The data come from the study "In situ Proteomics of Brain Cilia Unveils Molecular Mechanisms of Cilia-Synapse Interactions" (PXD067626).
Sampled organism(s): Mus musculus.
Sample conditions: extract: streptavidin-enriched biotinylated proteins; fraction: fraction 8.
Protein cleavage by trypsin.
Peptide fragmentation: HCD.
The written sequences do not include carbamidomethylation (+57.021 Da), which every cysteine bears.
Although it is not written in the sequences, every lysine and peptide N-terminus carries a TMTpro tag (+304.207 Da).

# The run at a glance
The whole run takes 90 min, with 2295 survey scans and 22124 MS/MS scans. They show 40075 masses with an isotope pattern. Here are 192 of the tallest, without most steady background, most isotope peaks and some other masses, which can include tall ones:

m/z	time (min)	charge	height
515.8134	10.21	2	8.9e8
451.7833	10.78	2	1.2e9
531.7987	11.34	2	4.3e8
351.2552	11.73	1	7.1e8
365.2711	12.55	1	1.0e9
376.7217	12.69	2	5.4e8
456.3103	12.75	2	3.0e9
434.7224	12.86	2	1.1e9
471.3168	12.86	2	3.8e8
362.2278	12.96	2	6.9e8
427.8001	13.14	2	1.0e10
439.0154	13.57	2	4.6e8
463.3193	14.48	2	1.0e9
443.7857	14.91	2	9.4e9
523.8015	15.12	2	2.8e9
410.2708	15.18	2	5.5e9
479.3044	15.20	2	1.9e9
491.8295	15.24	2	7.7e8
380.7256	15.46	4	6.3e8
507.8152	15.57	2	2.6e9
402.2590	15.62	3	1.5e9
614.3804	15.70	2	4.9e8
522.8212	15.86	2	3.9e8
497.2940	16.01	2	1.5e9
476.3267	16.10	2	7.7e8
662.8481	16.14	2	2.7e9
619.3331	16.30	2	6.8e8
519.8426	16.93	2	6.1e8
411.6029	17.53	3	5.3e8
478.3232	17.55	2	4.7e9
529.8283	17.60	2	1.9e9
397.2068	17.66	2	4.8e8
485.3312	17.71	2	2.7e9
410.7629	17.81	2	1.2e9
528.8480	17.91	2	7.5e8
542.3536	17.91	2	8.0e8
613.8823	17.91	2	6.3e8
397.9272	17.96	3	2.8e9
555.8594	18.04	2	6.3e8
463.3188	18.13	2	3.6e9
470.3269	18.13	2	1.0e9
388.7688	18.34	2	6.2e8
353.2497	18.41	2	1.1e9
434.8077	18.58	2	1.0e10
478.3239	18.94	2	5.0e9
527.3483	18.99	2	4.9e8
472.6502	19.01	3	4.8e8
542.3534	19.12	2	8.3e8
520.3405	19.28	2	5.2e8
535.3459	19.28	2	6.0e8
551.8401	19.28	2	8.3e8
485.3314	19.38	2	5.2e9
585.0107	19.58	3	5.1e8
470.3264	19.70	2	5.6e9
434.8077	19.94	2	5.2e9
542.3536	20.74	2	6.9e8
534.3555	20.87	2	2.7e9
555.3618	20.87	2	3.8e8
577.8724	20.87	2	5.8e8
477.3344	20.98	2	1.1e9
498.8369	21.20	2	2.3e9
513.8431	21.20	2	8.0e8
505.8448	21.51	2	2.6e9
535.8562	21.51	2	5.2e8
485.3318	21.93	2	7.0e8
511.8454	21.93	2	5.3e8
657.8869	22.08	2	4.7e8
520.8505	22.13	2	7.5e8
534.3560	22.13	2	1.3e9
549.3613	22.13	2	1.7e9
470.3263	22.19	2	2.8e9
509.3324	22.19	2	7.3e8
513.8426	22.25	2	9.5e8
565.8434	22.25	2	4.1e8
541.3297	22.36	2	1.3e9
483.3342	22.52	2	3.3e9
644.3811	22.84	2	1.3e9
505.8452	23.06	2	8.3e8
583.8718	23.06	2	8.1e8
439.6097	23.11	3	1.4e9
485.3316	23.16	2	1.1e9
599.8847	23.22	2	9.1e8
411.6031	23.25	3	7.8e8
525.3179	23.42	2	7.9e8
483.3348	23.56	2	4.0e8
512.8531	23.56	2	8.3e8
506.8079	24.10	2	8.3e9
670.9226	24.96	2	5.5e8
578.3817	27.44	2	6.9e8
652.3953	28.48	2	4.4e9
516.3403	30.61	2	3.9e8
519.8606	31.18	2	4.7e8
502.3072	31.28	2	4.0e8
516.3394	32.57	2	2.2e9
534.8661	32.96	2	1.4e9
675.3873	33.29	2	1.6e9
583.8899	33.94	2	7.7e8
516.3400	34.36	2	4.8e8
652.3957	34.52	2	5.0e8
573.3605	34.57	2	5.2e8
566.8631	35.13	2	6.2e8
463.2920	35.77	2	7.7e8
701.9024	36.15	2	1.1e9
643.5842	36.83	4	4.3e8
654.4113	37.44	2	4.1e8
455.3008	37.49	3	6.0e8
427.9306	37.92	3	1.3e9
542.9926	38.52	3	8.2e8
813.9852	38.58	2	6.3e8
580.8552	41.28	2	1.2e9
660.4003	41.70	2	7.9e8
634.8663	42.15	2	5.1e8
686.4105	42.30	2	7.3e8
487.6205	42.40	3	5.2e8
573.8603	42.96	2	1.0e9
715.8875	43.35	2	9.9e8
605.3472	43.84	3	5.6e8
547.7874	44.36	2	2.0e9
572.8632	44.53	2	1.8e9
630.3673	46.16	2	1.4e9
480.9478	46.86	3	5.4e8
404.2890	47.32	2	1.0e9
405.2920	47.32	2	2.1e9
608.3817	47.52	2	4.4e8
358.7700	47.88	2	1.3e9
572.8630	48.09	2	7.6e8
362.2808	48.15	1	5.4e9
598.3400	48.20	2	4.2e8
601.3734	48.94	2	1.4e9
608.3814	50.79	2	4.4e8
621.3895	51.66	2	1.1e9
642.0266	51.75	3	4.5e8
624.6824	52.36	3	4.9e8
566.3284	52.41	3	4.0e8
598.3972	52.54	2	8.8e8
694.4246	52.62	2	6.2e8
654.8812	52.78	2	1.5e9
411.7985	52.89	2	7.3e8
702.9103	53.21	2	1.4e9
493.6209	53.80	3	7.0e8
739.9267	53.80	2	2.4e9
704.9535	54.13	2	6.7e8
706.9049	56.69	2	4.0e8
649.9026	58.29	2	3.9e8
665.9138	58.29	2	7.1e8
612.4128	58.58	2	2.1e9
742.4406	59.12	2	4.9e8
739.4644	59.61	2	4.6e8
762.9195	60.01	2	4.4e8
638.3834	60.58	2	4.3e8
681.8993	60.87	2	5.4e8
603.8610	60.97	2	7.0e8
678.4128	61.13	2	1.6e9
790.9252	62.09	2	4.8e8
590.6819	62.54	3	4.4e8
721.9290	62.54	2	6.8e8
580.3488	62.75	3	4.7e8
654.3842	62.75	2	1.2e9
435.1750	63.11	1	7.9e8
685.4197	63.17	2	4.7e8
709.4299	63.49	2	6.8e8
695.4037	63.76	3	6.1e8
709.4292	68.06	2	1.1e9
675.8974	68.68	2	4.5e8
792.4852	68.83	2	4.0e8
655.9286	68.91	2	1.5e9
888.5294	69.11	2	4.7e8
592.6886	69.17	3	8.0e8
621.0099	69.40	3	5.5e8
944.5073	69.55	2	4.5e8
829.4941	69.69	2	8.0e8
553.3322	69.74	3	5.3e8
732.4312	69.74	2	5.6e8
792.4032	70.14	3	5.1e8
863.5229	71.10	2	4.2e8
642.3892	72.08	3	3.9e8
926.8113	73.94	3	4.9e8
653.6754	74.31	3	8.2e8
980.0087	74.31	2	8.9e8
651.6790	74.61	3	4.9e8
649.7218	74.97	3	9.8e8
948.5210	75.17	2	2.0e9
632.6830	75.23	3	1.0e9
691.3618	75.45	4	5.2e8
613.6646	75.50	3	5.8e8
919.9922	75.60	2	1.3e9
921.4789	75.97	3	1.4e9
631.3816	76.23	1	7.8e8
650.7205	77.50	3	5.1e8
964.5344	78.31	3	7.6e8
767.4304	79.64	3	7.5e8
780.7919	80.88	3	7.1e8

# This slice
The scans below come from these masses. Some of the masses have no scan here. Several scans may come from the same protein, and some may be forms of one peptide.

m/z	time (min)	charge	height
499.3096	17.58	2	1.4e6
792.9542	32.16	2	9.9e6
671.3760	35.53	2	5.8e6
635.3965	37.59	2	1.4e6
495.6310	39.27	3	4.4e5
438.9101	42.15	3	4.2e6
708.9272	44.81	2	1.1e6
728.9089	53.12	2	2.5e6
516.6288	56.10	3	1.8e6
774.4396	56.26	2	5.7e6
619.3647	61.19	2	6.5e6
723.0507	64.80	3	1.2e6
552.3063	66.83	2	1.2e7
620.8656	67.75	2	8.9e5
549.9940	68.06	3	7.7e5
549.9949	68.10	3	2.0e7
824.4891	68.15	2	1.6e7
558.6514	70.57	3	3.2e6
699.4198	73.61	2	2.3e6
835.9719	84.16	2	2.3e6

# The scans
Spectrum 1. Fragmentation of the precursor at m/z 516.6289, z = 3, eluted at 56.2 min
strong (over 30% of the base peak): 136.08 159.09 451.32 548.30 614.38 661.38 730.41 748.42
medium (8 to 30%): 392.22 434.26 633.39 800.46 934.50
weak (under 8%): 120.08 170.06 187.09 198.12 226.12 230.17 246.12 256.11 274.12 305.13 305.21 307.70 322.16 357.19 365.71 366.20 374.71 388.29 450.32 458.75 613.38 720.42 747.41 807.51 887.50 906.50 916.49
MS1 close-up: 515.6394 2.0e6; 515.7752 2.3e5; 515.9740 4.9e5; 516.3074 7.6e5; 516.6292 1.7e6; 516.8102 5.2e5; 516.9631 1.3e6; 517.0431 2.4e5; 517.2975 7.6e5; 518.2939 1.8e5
Annotated peaks: y1 +K (451.32) | y2 +Y (614.38) | y2++ (307.70) | y3 +W (800.46) | y4 +S (887.50) | b1 +E (434.26) | b2 +N (548.30) | b3 +L (661.38) | b4 +S (748.42) | b5 +W (934.50) | y3-NH3++ (392.22) | b4-H2O (730.41) | b5-H2O (916.49) | a3 (633.39) | a4 (720.42) | a5 (906.50) | SW-CO internal (246.12) | SW-H2O internal (256.11) | SW internal (274.12) | Imm-Y (136.08) | Imm-W (159.09) | tag ion (305.21)
Proposed sequence: ENLSWYK (confidence 0.99)
From: Dynamin-1 (Dnm1, P39053)

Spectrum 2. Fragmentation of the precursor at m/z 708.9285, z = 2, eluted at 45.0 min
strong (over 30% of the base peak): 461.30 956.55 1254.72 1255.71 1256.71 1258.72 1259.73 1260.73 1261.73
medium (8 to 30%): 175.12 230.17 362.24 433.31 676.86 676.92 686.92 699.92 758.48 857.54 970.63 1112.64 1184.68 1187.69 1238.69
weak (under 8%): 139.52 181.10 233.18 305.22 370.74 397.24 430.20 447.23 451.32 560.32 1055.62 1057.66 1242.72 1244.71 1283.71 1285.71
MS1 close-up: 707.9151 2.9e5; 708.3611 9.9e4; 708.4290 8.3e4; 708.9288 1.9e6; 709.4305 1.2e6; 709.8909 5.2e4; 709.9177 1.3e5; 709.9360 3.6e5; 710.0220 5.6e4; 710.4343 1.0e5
Annotated peaks: y1 +R (175.12) | y4 +SQG (447.23) | y5 +I (560.32) | y9 (956.55) | y10 +V (1055.62) | b1 +G (362.24) | b2 +V (461.30) | b5 +PTV (758.48) | b6 +V (857.54) | b7 +I (970.63) | b8 +S (1057.66) | y4-NH3 (430.20) | a2 (433.31) | p-H2O++ (699.92) | VPTV internal (397.24) | tag ion (305.22)
Proposed sequence: GVPTVVISQGR (confidence 0.99)
From: Dihydropyrimidinase-related protein 4 (Dpysl4, O35098)

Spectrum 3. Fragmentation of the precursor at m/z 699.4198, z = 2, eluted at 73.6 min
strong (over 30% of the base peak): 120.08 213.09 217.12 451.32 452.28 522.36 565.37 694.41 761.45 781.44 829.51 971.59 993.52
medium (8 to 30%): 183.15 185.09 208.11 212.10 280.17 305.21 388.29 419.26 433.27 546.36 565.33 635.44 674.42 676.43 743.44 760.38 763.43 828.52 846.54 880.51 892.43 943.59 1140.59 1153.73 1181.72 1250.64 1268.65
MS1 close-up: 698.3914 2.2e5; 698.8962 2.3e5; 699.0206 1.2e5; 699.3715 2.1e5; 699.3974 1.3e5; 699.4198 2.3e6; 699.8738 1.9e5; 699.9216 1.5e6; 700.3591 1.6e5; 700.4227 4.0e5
Annotated peaks: y2 +PT (217.12) | b1 +Q (433.27) | b2 +L (546.36) | b3 +Q (674.42) | b4 +S (761.45) | b6 +PL (971.59) | b8 +PL (1181.72) | b4-H2O (743.44) | a6 (943.59) | a8 (1153.73) | tag ion (305.21)
Proposed sequence: QLQSPLPLPT (confidence 0.99)
From: DmX-like protein 2 (Dmxl2, Q8BPN8)

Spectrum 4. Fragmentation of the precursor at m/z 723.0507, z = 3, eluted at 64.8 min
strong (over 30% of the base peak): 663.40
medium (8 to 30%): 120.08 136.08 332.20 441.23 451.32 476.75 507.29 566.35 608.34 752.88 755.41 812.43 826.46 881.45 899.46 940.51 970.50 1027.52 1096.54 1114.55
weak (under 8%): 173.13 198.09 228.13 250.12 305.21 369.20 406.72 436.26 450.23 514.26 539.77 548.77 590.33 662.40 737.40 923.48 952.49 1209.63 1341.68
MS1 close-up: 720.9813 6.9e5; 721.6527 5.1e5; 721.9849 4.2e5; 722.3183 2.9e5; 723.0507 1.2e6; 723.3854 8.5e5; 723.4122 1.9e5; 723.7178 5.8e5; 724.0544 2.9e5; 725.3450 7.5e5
Annotated peaks: y1 +K (451.32) | y2 +D (566.35) | y3 +P (663.40) | y3++ (332.20) | y4 +Y (826.46) | y5 +N (940.51) | b1 +M (436.26) | b2 +A (507.29) | b3 +T (608.34) | b4 +F (755.41) | b5 +G (812.43) | b6 +S (899.46) | b7 +A (970.50) | b8 +G (1027.52) | b9 +S (1114.55) | b11 +IN (1341.68) | y5-NH3 (923.48) | b3-H2O (590.33) | b4-H2O (737.40) | b6-H2O (881.45) | b7-H2O (952.49) | b9-H2O (1096.54) | b10-H2O (1209.63) | IN internal (228.13) | Imm-F (120.08) | Imm-Y (136.08) | tag ion (305.21)
Proposed sequence: MATFGSAGSINYPDK (confidence 0.99)
From: SLIT-ROBO Rho GTPase-activating protein 3 (Srgap3, Q812A2)

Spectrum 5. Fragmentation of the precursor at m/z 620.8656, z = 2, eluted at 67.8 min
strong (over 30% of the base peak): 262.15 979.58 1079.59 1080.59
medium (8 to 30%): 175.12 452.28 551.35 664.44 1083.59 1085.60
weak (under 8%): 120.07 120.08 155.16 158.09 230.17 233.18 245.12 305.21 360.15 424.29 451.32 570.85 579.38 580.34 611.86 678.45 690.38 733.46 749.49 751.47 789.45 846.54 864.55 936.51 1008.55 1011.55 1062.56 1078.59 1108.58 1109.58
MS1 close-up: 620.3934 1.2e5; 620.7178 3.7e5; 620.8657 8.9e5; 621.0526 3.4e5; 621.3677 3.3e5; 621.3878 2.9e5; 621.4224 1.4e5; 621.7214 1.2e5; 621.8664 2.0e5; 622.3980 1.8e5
Annotated peaks: y1 +R (175.12) | y2 +S (262.15) | y6 (690.38) | y7 +V (789.45) | b1 +F (452.28) | b2 +V (551.35) | b3 +L (664.44) | b4 +S (751.47) | b5 +L (864.55) | b6 +D (979.58) | y1-NH3 (158.09) | y2-NH3 (245.12) | y3-NH3 (360.15) | b4-H2O (733.46) | b5-H2O (846.54) | a1 (424.29) | p-H2O++ (611.86) | Imm-F (120.08) | tag ion (305.21)
Proposed sequence: FVLSLDSR (confidence 0.99)
From: Dedicator of cytokinesis protein 3 (Dock3, Q8CIQ7)

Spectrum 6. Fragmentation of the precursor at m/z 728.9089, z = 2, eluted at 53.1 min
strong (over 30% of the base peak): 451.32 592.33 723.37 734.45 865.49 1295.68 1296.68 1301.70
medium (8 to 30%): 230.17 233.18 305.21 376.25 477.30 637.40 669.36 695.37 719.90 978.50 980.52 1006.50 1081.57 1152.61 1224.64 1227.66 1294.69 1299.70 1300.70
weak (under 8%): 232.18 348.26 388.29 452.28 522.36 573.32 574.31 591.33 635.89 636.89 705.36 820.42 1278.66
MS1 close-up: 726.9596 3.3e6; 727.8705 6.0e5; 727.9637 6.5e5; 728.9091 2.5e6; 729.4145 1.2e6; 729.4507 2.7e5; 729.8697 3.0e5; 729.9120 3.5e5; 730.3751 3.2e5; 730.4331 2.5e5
Annotated peaks: y1 +K (451.32) | y2 +W (637.40) | y3 +P (734.45) | y4 +M (865.49) | y5 +D (980.52) | y6 +T (1081.57) | b1 +A (376.25) | b2 +T (477.30) | b3 +D (592.33) | b4 +M (723.37) | b5 +P (820.42) | b6 +W (1006.50) | b3-H2O (574.31) | b4-H2O (705.36) | a1 (348.26) | a4 (695.37) | a6 (978.50) | p-H2O++ (719.90) | tag ion (305.21)
Proposed sequence: ATDMPWK (confidence 0.99)
From: Serine/threonine-protein kinase MRCK alpha (Cdc42bpa, Q3UU96)

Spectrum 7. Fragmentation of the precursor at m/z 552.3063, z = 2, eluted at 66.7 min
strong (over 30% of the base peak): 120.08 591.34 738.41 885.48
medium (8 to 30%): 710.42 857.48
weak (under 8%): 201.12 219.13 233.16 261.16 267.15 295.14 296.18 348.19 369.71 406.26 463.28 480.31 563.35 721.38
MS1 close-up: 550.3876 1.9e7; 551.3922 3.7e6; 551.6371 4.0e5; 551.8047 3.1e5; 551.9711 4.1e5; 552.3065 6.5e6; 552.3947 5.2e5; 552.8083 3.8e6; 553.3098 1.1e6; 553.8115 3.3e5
Annotated peaks: y2 +LS (219.13) | b1 +T (406.26) | b2 +G (463.28) | b3 +Q (591.34) | b4 +F (738.41) | b5 +F (885.48) | y2-H2O (201.12) | y3-H2O (348.19) | b4-NH3 (721.38) | a3 (563.35) | a4 (710.42) | a5 (857.48) | FL-CO internal (233.16) | FL internal (261.16) | FF-CO internal (267.15) | FF internal (295.14) | Imm-F (120.08)
Proposed sequence: TGQFFLS (confidence 0.98)
From: DmX-like protein 2 (Dmxl2, Q8BPN8)

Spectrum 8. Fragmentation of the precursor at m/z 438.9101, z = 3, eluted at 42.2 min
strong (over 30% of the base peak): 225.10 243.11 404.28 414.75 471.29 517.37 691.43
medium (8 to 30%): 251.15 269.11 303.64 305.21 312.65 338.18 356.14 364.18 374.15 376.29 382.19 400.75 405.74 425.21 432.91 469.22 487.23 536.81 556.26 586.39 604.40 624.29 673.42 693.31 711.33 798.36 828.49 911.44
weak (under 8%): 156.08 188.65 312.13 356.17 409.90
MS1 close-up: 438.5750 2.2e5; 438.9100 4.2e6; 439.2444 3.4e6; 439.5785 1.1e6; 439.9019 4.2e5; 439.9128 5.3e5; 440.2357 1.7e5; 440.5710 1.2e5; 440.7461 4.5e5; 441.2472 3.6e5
Annotated peaks: y2 +HS (243.11) | y3 +M (374.15) | y4 +L (487.23) | y5 +H (624.29) | y5++ (312.65) | y6 +S (711.33) | y6++ (356.17) | y7 +S (798.36) | y8 +L (911.44) | b1 +V (404.28) | b2 +L (517.37) | b3 +S (604.40) | b4 +S (691.43) | b5 +H (828.49) | b5++ (414.75) | b6++ +L (471.29) | b7++ +M (536.81) | y2-H2O (225.10) | y3-H2O (356.14) | y4-H2O (469.22) | y5-H2O++ (303.64) | y6-H2O (693.31) | b3-H2O (586.39) | b4-H2O (673.42) | b5-H2O++ (405.74) | a1 (376.29) | p-H2O+++ (432.91) | HL internal (251.15) | MH internal (269.11) | SSH internal (312.13) | SHL internal (338.18) | HLM internal (382.19) | LSSH internal (425.21) | tag ion (305.21)
Proposed sequence: VLSSHLMHS (confidence 0.99)
From: DmX-like protein 2 (Dmxl2, Q8BPN8)

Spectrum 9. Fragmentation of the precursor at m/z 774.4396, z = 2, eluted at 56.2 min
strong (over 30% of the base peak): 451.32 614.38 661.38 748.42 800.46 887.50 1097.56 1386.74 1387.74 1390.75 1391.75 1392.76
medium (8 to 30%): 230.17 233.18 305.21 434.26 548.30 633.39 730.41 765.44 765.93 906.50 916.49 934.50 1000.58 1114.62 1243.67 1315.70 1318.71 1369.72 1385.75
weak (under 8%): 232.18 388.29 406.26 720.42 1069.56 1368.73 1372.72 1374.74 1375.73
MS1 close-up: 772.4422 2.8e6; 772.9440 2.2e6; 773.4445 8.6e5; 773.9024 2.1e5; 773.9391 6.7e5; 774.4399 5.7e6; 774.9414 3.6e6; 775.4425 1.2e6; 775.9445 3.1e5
The same neutral mass as scan 1, at another charge and at about the same time. Shared peaks include scan 1's b2, b3, b4, b5, y1, y2, y3 and y4.
Annotated peaks: y1 +K (451.32) | y2 +Y (614.38) | y3 +W (800.46) | y4 +S (887.50) | y5 +L (1000.58) | y6 +N (1114.62) | b1 +E (434.26) | b2 +N (548.30) | b3 +L (661.38) | b4 +S (748.42) | b5 +W (934.50) | b6 +Y (1097.56) | b4-H2O (730.41) | b5-H2O (916.49) | a1 (406.26) | a3 (633.39) | a4 (720.42) | a5 (906.50) | a6 (1069.56) | p-H2O++ (765.44) | p-NH3++ (765.93) | tag ion (305.21)
Proposed sequence: ENLSWYK (confidence 0.99)
From: Dynamin-1 (Dnm1, P39053)

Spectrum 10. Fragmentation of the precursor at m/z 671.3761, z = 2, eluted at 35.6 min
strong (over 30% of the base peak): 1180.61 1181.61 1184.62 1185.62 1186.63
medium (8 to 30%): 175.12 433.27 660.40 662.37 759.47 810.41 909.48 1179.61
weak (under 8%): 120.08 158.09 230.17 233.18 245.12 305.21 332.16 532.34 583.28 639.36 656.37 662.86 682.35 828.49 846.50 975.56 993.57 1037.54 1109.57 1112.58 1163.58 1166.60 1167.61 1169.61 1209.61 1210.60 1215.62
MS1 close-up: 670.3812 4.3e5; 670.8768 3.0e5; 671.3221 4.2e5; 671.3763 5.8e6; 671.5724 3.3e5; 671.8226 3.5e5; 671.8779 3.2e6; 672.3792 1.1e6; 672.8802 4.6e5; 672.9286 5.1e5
Annotated peaks: y1 +R (175.12) | y5 (583.28) | y6 +V (682.35) | y7 +Q (810.41) | y8 +V (909.48) | b1 +Q (433.27) | b2 +V (532.34) | b3 +Q (660.40) | b4 +V (759.47) | b5 +S (846.50) | b6 +F (993.57) | y1-NH3 (158.09) | y2-NH3 (245.12) | y3-NH3 (332.16) | b5-H2O (828.49) | b6-H2O (975.56) | p-H2O++ (662.37) | p-NH3++ (662.86) | Imm-F (120.08) | tag ion (305.21)
Proposed sequence: QVQVSFSSR (confidence 0.99)
From: DmX-like protein 2 (Dmxl2, Q8BPN8)

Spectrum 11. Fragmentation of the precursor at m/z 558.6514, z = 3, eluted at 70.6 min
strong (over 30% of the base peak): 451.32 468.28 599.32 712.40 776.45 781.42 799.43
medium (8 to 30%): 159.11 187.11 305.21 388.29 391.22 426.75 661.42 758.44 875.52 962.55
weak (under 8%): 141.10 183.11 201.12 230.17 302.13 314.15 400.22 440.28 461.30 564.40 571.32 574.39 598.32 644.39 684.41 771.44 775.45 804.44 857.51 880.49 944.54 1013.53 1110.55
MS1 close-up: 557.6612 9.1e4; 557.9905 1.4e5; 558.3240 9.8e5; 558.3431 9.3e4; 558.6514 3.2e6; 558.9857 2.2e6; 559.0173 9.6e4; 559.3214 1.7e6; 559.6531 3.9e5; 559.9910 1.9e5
Annotated peaks: y1 +K (451.32) | y2 +L (564.40) | y3 +N(-nh3) (661.42) | y4 +D (776.45) | y5 +V (875.52) | y6 +S (962.55) | b1 +Y (468.28) | b2 +M (599.32) | b3 +L (712.40) | b4 +S (799.43) | b6 +VD (1013.53) | b7 +N(-nh3) (1110.55) | y3-NH3 (644.39) | y4-H2O (758.44) | y5-H2O (857.51) | y6-H2O (944.54) | b4-H2O (781.42) | b5-H2O (880.49) | a1 (440.28) | a2 (571.32) | a3 (684.41) | a4 (771.44) | SV-CO internal (159.11) | LS-H2O internal (183.11) | SV internal (187.11) | LS internal (201.12) | SVD internal (302.13) | tag ion (305.21)
Proposed sequence: YMLSVDN(-nh3)LK (confidence 0.90)
From: Dynamin-1 (Dnm1, P39053)

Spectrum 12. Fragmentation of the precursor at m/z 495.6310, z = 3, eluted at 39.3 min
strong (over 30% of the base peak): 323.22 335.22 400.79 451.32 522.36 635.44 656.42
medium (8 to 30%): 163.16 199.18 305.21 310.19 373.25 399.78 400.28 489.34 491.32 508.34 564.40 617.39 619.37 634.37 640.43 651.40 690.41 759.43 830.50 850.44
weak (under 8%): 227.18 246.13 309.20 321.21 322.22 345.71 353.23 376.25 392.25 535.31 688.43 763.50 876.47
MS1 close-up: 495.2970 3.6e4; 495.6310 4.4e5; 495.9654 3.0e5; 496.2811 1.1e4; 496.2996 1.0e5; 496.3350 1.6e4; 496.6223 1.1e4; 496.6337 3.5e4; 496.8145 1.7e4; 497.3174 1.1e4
Annotated peaks: y1 +K (451.32) | y2 +A (522.36) | y3 +L (635.44) | b1 +S (392.25) | b2 +V (491.32) | b3 +Q (619.37) | b4 +A (690.41) | b5 +C (850.44) | tag ion (305.21)
Proposed sequence: SVQACLAK (confidence 0.99)
From: DmX-like protein 2 (Dmxl2, Q8BPN8)

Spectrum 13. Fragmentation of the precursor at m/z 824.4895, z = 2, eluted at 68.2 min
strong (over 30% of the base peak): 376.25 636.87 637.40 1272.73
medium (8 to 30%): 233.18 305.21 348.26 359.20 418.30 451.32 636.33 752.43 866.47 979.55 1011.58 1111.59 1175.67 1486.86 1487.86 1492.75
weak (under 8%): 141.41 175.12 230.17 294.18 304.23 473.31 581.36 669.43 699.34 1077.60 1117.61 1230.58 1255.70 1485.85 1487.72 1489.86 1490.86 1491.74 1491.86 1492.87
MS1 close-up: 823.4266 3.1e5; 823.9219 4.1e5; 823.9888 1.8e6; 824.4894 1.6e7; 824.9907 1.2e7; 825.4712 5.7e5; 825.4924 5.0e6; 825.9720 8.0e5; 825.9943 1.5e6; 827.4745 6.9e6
Annotated peaks: y1 +K (451.32) | y2 +W (637.40) | y3 +D (752.43) | y4 +N (866.47) | y5 +L (979.55) | y7 +PV (1175.67) | y8 +P (1272.73) | y8++ (636.87) | b1 +A (376.25) | b2 +P (473.31) | b4 +PV (669.43) | b7 +LND (1011.58) | y8-NH3 (1255.70) | a1 (348.26) | PPV internal (294.18) | PPVLND internal (636.33) | tag ion (305.21)
Proposed sequence: APPVLNDWK (confidence 0.99)
From: DmX-like protein 2 (Dmxl2, Q8BPN8)

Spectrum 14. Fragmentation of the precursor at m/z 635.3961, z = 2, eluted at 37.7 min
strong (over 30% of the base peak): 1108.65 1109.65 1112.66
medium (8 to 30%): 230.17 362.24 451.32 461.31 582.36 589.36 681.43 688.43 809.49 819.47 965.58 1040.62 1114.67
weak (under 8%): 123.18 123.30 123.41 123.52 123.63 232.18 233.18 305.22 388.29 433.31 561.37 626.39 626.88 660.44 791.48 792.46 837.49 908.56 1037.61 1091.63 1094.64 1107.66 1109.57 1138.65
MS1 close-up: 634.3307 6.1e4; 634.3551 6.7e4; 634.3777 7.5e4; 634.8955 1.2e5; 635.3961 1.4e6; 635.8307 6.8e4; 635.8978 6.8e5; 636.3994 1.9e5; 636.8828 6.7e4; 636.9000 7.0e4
Annotated peaks: y1 +K (451.32) | y2 +M (582.36) | y3 +V (681.43) | y6 +GGL (908.56) | b1 +G (362.24) | b4 +GGL (589.36) | b5 +V (688.43) | b6 +M (819.47) | y1-H2O (433.31) | a4 (561.37) | a5 (660.44) | a6 (791.48) | p-H2O++ (626.39) | p-NH3++ (626.88) | tag ion (305.22)
Proposed sequence: GGGLVMK (confidence 0.90)
From: DmX-like protein 2 (Dmxl2, Q8BPN8)

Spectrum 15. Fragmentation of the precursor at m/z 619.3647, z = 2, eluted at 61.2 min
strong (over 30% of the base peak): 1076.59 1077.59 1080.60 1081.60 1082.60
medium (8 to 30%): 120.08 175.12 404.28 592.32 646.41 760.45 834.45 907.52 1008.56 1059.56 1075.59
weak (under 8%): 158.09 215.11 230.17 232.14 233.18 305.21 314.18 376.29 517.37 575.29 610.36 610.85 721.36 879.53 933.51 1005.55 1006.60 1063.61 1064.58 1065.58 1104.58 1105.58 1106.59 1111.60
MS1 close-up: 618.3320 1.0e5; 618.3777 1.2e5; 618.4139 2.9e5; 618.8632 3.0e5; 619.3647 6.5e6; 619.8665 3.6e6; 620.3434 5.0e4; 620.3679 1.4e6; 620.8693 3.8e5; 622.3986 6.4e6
Annotated peaks: y1 +R (175.12) | y2 +G (232.14) | y5 +NFV (592.32) | y6 +E (721.36) | y7 +L (834.45) | b1 +V (404.28) | b2 +L (517.37) | b3 +E (646.41) | b4 +N (760.45) | b5 +F (907.52) | b6 +V (1006.60) | b7 +G (1063.61) | y1-NH3 (158.09) | y2-NH3 (215.11) | y3-NH3 (314.18) | y5-NH3 (575.29) | a1 (376.29) | a5 (879.53) | p-H2O++ (610.36) | p-NH3++ (610.85) | Imm-F (120.08) | tag ion (305.21)
Proposed sequence: VLENFVGR (confidence 0.99)
From: Dynamin-1 (Dnm1, P39053) (or a close relative)

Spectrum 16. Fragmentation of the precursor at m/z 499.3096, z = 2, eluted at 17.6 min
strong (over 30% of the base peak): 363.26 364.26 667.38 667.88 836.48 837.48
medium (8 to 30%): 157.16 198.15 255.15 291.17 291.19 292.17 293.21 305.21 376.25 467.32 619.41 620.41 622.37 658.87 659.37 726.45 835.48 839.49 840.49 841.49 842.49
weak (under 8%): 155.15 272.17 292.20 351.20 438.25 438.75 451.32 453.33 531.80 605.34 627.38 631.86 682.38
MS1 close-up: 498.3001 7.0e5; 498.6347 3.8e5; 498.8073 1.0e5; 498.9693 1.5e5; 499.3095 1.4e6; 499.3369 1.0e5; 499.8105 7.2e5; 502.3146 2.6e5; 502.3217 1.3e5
Annotated peaks: y2 +PR (272.17) | y6 (622.37) | b1 +A (376.25) | b4 +PPG (627.38) | b5 +V (726.45) | y2-NH3 (255.15) | y6-NH3 (605.34) | tag ion (305.21)
Proposed sequence: APPGVPR (confidence 0.85)
From: a variant or close relative of Dynamin-1 (Dnm1, P39053)

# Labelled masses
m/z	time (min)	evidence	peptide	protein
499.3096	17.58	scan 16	APPGVPR	a variant or close relative of Dnm1
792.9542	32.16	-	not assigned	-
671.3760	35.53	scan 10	QVQVSFSSR	Dmxl2
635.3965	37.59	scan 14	GGGLVMK	Dmxl2
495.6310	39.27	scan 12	SVQACLAK	Dmxl2
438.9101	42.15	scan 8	VLSSHLMHS	Dmxl2
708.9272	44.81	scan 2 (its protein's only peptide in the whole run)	GVPTVVISQGR	Dpysl4 (rests on one peptide)
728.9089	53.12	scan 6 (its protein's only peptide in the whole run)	ATDMPWK	Cdc42bpa (rests on one peptide)
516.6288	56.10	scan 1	ENLSWYK	Dnm1
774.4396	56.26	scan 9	ENLSWYK	Dnm1
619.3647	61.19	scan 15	VLENFVGR	Dnm1 (or a close relative)
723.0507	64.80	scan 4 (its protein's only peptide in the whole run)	MATFGSAGSINYPDK	Srgap3 (rests on one peptide)
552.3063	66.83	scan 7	TGQFFLS	Dmxl2
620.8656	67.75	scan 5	FVLSLDSR	Dock3
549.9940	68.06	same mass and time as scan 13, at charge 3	APPVLNDWK	Dmxl2
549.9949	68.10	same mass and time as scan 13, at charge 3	APPVLNDWK	Dmxl2
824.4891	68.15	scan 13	APPVLNDWK	Dmxl2
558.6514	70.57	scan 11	YMLSVDN(-nh3)LK	Dnm1
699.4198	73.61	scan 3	QLQSPLPLPT	Dmxl2
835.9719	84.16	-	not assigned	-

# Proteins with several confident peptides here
- Scans 1, 9, 11, 15 and 16: 4 peptides of Dynamin-1 (Dnm1, P39053) or of its close relatives.
- Scans 3, 7, 8, 10, 12, 13 and 14: 7 peptides of DmX-like protein 2 (Dmxl2, Q8BPN8). These scans cover residues 104-110, 153-161, 537-545, 917-924, 1512-1520, 1990-1996 and 2189-2198 of its 3032 residues.